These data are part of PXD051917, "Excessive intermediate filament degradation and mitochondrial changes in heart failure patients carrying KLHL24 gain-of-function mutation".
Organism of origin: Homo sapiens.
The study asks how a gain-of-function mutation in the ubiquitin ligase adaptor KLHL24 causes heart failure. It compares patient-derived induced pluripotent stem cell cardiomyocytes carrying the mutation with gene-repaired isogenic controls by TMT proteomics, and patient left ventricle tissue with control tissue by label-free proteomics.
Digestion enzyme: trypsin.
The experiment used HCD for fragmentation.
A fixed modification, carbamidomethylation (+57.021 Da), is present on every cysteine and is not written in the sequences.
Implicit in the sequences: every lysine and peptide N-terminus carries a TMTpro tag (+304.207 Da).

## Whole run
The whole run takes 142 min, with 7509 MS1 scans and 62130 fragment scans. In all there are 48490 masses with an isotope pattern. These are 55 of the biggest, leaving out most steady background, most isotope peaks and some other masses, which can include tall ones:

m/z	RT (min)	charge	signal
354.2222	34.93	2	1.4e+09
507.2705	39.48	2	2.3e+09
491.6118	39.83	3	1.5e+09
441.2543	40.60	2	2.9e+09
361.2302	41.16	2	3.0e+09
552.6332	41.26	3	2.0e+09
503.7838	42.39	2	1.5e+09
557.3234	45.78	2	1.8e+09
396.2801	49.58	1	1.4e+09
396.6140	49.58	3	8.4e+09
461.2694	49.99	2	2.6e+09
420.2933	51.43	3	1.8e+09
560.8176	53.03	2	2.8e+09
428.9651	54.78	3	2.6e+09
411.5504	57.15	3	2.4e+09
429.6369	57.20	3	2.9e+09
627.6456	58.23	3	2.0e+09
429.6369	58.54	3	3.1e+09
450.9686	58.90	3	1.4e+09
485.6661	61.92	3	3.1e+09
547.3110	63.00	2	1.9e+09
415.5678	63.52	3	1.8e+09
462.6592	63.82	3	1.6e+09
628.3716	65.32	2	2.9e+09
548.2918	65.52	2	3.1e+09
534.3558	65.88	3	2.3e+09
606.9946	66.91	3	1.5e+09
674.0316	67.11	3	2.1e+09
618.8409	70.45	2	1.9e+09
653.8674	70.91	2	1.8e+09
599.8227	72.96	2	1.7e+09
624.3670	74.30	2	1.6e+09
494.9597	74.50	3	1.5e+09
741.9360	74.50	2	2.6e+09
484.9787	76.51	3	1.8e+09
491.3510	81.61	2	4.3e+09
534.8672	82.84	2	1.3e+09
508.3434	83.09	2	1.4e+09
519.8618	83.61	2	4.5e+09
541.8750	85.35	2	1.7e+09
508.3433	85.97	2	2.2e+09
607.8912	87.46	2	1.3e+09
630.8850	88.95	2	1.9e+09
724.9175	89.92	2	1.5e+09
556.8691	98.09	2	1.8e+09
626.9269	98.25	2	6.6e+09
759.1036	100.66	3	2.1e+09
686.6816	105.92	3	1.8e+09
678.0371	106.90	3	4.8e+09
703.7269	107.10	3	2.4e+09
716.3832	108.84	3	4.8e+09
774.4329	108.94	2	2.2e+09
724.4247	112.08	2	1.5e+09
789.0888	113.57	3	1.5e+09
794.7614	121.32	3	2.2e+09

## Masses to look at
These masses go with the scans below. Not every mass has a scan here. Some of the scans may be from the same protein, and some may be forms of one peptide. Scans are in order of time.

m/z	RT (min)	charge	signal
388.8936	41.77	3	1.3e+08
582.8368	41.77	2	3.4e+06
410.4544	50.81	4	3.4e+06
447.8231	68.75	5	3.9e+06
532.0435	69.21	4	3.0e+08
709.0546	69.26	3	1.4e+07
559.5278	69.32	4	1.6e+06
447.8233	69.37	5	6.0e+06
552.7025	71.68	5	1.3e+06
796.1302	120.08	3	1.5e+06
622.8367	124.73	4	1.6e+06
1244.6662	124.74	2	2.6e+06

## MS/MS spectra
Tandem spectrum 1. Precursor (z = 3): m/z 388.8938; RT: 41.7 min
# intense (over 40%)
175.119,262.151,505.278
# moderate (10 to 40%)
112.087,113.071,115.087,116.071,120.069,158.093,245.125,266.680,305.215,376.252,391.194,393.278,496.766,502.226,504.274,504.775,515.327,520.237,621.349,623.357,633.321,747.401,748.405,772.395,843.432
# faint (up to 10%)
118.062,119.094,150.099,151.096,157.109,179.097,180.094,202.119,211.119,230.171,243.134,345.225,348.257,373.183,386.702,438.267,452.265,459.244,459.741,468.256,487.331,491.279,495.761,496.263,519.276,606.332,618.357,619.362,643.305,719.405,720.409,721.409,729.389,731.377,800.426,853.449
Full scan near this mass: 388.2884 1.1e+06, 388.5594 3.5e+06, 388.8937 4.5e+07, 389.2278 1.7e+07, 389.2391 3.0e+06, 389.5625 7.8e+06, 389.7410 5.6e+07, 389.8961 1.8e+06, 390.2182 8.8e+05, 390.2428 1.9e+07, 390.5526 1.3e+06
Shortlist:
1. ARLEESR: confident, 99%
Peak annotations: 175.119 = y1, 262.151 = y2, 391.194 = y3, 520.237 = y4, 633.321 = y5, 376.252 = b1, 266.680 = b2^2, 452.265 = b5^2, 157.109 = y1-H2O, 158.093 = y1-NH3, 245.125 = y2-NH3, 373.183 = y3-H2O, 502.226 = y4-H2O, 772.395 = y6-NH3, 386.702 = y6-NH3^2, 515.327 = b2-NH3, 348.257 = a1, 243.134 = internal LE, 112.087 = imm(R-NH3), 305.215 = whole tag

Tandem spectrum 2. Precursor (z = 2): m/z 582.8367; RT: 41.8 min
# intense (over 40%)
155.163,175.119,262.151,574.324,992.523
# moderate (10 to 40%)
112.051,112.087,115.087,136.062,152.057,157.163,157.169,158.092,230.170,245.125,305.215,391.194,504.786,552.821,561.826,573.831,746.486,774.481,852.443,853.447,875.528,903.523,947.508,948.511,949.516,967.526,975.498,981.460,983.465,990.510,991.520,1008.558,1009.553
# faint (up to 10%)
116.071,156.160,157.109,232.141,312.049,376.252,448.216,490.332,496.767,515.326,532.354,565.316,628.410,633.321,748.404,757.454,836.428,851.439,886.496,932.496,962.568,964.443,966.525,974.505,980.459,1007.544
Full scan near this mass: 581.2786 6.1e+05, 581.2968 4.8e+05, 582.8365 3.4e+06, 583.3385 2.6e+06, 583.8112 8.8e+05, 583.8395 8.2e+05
Same neutral mass as scan 1, at another charge and at about the same time. The peaks in common include that scan's b1, y1, y2, y3 and y5.
Shortlist:
1. ARLEESR: confident, 98%
Peak annotations: 175.119 = y1, 262.151 = y2, 391.194 = y3, 633.321 = y5, 376.252 = b1, 532.354 = b2, 774.481 = b4, 903.523 = b5, 157.109 = y1-H2O, 158.092 = y1-NH3, 245.125 = y2-NH3, 515.326 = b2-NH3, 628.410 = b3-NH3, 757.454 = b4-NH3, 886.496 = b5-NH3, 746.486 = a4, 875.528 = a5, 573.831 = parent-H2O^2, 574.324 = parent-NH3^2, 112.087 = imm(R-NH3), 305.215 = whole tag

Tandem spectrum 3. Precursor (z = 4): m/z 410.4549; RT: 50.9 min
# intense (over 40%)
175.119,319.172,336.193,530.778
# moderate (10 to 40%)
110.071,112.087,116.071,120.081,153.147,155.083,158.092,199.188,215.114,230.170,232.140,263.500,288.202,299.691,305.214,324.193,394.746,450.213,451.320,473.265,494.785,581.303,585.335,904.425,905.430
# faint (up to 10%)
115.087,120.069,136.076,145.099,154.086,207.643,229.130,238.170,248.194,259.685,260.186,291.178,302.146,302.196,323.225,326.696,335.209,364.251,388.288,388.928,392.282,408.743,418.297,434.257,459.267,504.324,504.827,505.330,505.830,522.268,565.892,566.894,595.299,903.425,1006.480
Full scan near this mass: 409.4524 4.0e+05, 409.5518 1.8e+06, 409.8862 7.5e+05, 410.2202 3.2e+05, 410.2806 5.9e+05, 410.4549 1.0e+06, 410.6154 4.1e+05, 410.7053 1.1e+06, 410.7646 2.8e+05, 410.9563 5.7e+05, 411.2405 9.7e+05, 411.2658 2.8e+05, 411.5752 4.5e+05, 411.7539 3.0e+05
Shortlist:
1. HRAFEDEMSGR: confident, 99%
Peak annotations: 175.119 = y1, 232.140 = y2, 319.172 = y3, 450.213 = y4, 299.691 = b2^2, 335.209 = b3^2, 408.743 = b4^2, 473.265 = b5^2, 530.778 = b6^2, 595.299 = b7^2, 158.092 = y1-NH3, 215.114 = y2-NH3, 302.146 = y3-NH3, 291.178 = b2-NH3^2, 326.696 = b3-NH3^2, 522.268 = b6-NH3^2, 110.071 = imm(H), 112.087 = imm(R-NH3), 120.081 = imm(F), 305.214 = whole tag

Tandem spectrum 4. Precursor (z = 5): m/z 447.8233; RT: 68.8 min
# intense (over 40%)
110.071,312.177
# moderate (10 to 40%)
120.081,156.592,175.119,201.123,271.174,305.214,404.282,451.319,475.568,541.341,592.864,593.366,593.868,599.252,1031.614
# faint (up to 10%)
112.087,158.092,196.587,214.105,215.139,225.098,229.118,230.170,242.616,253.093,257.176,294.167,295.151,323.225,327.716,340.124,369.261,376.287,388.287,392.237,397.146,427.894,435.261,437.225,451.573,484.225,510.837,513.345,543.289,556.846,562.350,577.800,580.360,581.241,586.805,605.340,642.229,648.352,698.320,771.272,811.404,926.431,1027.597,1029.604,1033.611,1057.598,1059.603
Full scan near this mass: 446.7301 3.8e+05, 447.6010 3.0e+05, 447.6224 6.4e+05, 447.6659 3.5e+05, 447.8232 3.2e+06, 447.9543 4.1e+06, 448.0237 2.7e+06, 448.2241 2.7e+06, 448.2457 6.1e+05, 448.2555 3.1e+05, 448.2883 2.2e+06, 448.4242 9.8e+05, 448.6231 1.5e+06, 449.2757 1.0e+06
Shortlist:
1. VHLENMGSHDIVDGN[Deamidated]HR: confident, 99%
Peak annotations: 175.119 = y1, 312.177 = y2, 156.592 = y2^2, 214.105 = y3^2, 484.225 = y4, 242.616 = y4^2, 599.252 = y5, 698.320 = y6, 811.404 = y7, 926.431 = y8, 404.282 = b1, 541.341 = b2, 271.174 = b2^2, 327.716 = b3^2, 392.237 = b4^2, 543.289 = b7^2, 586.805 = b8^2, 437.225 = b9^3, 475.568 = b10^3, 158.092 = y1-NH3, 294.167 = y2-H2O, 295.151 = y2-NH3, 581.241 = y5-H2O, 577.800 = b8-H2O^2, 376.287 = a1, 513.345 = a2, 201.123 = internal DI-CO, 225.098 = internal SH, 229.118 = internal DI, 253.093 = internal HD, 340.124 = internal SHD, 397.146 = internal GSHD, 110.071 = imm(H), 112.087 = imm(R-NH3), 305.214 = whole tag

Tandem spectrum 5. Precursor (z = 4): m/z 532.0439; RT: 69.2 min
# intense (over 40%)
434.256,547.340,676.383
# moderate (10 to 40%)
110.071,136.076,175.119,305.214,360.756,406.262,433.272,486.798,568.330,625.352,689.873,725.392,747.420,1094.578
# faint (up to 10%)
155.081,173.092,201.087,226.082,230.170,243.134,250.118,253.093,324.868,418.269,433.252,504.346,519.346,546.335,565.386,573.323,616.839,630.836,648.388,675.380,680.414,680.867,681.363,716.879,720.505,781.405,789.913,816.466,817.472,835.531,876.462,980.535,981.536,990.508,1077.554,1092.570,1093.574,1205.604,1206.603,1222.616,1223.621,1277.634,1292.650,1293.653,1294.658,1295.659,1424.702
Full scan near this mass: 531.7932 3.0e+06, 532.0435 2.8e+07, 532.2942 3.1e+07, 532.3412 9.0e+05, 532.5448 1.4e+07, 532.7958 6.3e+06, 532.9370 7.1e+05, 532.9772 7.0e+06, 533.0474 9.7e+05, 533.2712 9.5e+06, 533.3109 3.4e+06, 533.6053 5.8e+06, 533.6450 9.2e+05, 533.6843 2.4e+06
Shortlist:
1. ELEAENYHDIKR: confident, 99%
Peak annotations: 175.119 = y1, 720.505 = y3, 360.756 = y3^2, 835.531 = y4, 418.269 = y4^2, 486.798 = y5^2, 324.868 = y5^3, 568.330 = y6^2, 625.352 = y7^2, 689.873 = y8^2, 725.392 = y9^2, 789.913 = y10^2, 434.256 = b1, 547.340 = b2, 676.383 = b3, 747.420 = b4, 876.462 = b5, 990.508 = b6, 616.839 = y7-NH3^2, 680.867 = y8-H2O^2, 681.363 = y8-NH3^2, 716.879 = y9-NH3^2, 781.405 = y10-NH3^2, 406.262 = a1, 519.346 = a2, 648.388 = a3, 173.092 = internal EA-CO, 201.087 = internal EA, 243.134 = internal LE, 253.093 = internal HD, 110.071 = imm(H), 136.076 = imm(Y), 305.214 = whole tag

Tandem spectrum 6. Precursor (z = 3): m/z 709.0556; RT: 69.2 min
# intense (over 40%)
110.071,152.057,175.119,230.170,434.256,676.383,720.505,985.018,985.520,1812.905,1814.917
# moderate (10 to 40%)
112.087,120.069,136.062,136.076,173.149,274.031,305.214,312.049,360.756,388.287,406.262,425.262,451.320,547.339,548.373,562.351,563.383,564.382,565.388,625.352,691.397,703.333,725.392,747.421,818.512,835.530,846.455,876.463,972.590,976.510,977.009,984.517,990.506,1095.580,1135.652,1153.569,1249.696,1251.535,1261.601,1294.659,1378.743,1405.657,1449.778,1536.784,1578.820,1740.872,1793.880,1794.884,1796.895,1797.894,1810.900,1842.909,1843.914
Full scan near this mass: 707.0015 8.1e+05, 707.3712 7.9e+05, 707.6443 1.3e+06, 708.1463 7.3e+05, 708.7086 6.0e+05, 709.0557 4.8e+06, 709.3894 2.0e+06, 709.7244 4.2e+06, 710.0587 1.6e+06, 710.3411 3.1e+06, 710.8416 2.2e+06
The same neutral mass as scan 5, at another charge and at about the same time. The peaks in common include scan 5's b5, b6, y1, y3, y3^2, y4, y7^2 and y9^2.
Shortlist:
1. ELEAENYHDIKR: confident, 99%
Peak annotations: 175.119 = y1, 720.505 = y3, 360.756 = y3^2, 835.530 = y4, 972.590 = y5, 1135.652 = y6, 1249.696 = y7, 625.352 = y7^2, 1378.743 = y8, 1449.778 = y9, 725.392 = y9^2, 1578.820 = y10, 846.455 = y11^2, 434.256 = b1, 547.339 = b2, 676.383 = b3, 747.421 = b4, 876.463 = b5, 990.506 = b6, 1153.569 = b7, 1405.657 = b9, 703.333 = b9^2, 818.512 = y4-NH3, 406.262 = a1, 110.071 = imm(H), 112.087 = imm(R-NH3), 136.076 = imm(Y), 305.214 = whole tag

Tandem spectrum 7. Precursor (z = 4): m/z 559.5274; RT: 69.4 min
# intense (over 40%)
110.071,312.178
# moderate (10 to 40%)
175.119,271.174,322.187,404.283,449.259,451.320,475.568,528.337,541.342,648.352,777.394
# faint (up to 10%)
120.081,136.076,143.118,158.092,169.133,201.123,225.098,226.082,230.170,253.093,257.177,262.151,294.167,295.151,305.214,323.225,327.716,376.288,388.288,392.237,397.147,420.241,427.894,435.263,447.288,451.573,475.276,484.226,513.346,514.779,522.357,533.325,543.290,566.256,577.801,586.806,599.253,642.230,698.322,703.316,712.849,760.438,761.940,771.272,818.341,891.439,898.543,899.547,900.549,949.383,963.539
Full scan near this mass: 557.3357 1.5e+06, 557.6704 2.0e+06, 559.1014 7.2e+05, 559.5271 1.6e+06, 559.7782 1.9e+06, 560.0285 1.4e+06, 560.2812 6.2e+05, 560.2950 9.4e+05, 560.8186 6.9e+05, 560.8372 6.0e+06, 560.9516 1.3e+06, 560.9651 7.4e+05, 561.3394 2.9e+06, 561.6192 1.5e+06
Same neutral mass as scan 4, in a different charge state. The peaks in common include scan 4's b7^2, b8^2, b10^3, y1, y2, y4, y5 and y6.
Shortlist:
1. VHLENMGSHDIVDGN[Deamidated]HR: confident, 99%
Peak annotations: 175.119 = y1, 312.178 = y2, 484.226 = y4, 599.253 = y5, 698.322 = y6, 404.283 = b1, 541.342 = b2, 271.174 = b2^2, 327.716 = b3^2, 392.237 = b4^2, 449.259 = b5^2, 514.779 = b6^2, 543.290 = b7^2, 586.806 = b8^2, 712.849 = b10^2, 475.568 = b10^3, 158.092 = y1-NH3, 294.167 = y2-H2O, 295.151 = y2-NH3, 577.801 = b8-H2O^2, 376.288 = a1, 513.346 = a2, 225.098 = internal SH, 253.093 = internal HD, 397.147 = internal GSHD, 110.071 = imm(H), 305.214 = whole tag

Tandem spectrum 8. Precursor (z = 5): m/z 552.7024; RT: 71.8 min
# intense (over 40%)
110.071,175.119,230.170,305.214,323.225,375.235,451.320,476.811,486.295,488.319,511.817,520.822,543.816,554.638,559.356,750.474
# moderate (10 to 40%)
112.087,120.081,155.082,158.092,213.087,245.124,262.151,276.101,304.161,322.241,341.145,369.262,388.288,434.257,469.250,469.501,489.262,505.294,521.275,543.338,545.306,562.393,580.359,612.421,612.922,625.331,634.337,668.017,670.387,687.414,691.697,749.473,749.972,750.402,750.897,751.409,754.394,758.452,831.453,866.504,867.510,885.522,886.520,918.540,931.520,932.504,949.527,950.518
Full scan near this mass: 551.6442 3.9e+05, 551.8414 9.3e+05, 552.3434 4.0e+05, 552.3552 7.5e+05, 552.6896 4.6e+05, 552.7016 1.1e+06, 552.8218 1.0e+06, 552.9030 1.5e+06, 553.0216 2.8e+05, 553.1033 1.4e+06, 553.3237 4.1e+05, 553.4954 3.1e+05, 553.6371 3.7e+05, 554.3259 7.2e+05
Shortlist:
1. EAEKLESEHPDQAQAILSR: confident, 99%
Peak annotations: 175.119 = y1, 262.151 = y2, 375.235 = y3, 488.319 = y4, 559.356 = y5, 687.414 = y6, 758.452 = y7, 434.257 = b1, 505.294 = b2, 634.337 = b3, 831.453 = b9^2, 554.638 = b9^3, 625.331 = b11^3, 668.017 = b12^3, 691.697 = b13^3, 158.092 = y1-NH3, 245.124 = y2-NH3, 670.387 = y6-NH3, 341.145 = internal PDQ, 110.071 = imm(H), 112.087 = imm(R-NH3), 305.214 = whole tag

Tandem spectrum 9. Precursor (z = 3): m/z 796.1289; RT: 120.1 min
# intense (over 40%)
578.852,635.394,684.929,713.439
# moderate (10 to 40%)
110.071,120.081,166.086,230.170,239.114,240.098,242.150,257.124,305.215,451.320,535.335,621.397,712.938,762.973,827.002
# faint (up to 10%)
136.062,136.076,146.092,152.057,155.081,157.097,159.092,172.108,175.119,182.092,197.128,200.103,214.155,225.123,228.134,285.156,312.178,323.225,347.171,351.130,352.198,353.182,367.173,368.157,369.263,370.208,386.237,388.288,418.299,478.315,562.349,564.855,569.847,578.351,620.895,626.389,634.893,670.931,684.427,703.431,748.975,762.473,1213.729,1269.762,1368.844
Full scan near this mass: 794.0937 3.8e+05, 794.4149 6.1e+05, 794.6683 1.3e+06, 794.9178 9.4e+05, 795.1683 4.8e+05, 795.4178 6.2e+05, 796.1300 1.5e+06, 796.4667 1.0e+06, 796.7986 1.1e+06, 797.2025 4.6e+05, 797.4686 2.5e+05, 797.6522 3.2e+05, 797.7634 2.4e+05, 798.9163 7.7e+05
Shortlist:
1. KFANSLVGVQQQLQAF: confident, 99%
Peak annotations: 166.086 = y1, 369.263 = b1^2, 478.315 = b3^2, 535.335 = b4^2, 578.852 = b5^2, 635.394 = b6^2, 1368.844 = b7, 684.929 = b7^2, 713.439 = b8^2, 762.973 = b9^2, 827.002 = b10^2, 347.171 = y3-H2O, 569.847 = b5-H2O^2, 626.389 = b6-H2O^2, 157.097 = internal VG, 172.108 = internal QA-CO, 200.103 = internal QA, 214.155 = internal QL-CO, 228.134 = internal VQ, 242.150 = internal QL, 257.124 = internal QQ, 285.156 = internal GVQ, 370.208 = internal QQL, 120.081 = imm(F), 305.215 = whole tag

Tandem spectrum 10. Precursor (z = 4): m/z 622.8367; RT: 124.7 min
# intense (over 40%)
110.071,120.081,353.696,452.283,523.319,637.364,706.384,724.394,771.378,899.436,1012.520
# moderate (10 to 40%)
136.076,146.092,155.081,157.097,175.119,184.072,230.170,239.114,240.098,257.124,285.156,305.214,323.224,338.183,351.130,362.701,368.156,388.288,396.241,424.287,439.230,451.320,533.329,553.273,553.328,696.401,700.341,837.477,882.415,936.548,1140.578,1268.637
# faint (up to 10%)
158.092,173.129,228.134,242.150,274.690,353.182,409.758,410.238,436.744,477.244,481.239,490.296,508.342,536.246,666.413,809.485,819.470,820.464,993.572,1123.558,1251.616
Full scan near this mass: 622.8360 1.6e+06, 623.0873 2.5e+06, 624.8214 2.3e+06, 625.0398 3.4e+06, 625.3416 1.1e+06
Shortlist:
1. FANSLVGVQQQLQAFNTYR: confident, 99%
Peak annotations: 175.119 = y1, 338.183 = y2, 439.230 = y3, 553.273 = y4, 700.341 = y5, 771.378 = y6, 899.436 = y7, 1012.520 = y8, 1140.578 = y9, 1268.637 = y10, 452.283 = b1, 523.319 = b2, 637.364 = b3, 724.394 = b4, 837.477 = b5, 936.548 = b6, 993.572 = b7, 158.092 = y1-NH3, 536.246 = y4-NH3, 882.415 = y7-NH3, 1123.558 = y9-NH3, 1251.616 = y10-NH3, 706.384 = b4-H2O, 819.470 = b5-H2O, 424.287 = a1, 696.401 = a4, 809.485 = a5, 157.097 = internal VG, 228.134 = internal VQ, 242.150 = internal QL, 257.124 = internal QQ, 285.156 = internal GVQ, 120.081 = imm(F), 136.076 = imm(Y), 305.214 = whole tag

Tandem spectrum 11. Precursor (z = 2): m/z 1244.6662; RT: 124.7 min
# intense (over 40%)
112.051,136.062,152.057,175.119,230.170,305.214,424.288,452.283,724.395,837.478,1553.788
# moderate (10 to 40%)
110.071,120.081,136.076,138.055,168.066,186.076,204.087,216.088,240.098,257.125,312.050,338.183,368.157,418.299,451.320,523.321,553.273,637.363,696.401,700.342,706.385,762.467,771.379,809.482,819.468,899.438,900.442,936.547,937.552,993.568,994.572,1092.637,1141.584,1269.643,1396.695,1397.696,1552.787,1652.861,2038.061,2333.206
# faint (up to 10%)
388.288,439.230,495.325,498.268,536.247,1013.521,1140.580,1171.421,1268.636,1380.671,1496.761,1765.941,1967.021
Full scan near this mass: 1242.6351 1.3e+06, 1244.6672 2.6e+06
Same neutral mass as scan 10, at another charge and at about the same time. Shared peaks include scan 10's y2, y3, y4, y5, y6, y7, y9 and y10.
Shortlist:
1. FANSLVGVQQQLQAFNTYR: confident, 99%
Peak annotations: 175.119 = y1, 338.183 = y2, 439.230 = y3, 553.273 = y4, 700.342 = y5, 771.379 = y6, 899.438 = y7, 1140.580 = y9, 1268.636 = y10, 1396.695 = y11, 1552.787 = y13, 452.283 = b1, 523.321 = b2, 637.363 = b3, 724.395 = b4, 837.478 = b5, 936.547 = b6, 993.568 = b7, 1092.637 = b8, 536.247 = y4-NH3, 706.385 = b4-H2O, 819.468 = b5-H2O, 424.288 = a1, 495.325 = a2, 696.401 = a4, 809.482 = a5, 257.125 = internal QQ, 498.268 = internal QQQL, 120.081 = imm(F), 136.076 = imm(Y), 305.214 = whole tag, 900.442 = y7+i, 994.572 = b7+i

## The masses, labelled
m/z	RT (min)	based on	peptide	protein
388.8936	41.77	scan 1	ARLEESR	SPTBN1 (or a close relative)
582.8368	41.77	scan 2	ARLEESR	SPTBN1 (or a close relative)
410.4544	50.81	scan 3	HRAFEDEMSGR	SPTBN1
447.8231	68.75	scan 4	VHLENMGSHDIVDGN[Deamidated]HR	SPTBN1 (or a close relative)
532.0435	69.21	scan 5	ELEAENYHDIKR	SPTBN1
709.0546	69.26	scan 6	ELEAENYHDIKR	SPTBN1
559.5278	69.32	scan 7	VHLENMGSHDIVDGN[Deamidated]HR	SPTBN1 (or a close relative)
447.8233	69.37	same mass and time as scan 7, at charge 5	VHLENMGSHDIVDGN[Deamidated]HR	SPTBN1 (or a close relative)
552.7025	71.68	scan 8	EAEKLESEHPDQAQAILSR	SPTBN1
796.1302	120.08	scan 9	KFANSLVGVQQQLQAF	SPTBN1
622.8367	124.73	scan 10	FANSLVGVQQQLQAFNTYR	SPTBN1
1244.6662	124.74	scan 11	FANSLVGVQQQLQAFNTYR	SPTBN1

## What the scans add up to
- Scans 1, 2, 3, 4, 5, 6, 7, 8, 9, 10 and 11: 7 peptides of Spectrin beta chain, non-erythrocytic 1 (SPTBN1, Q01082). These scans cover residues 128-144, 329-348, 487-498, 632-638, 680-690 and 1018-1036 of its 2364 residues. 2 of the peptides could also come from a close relative.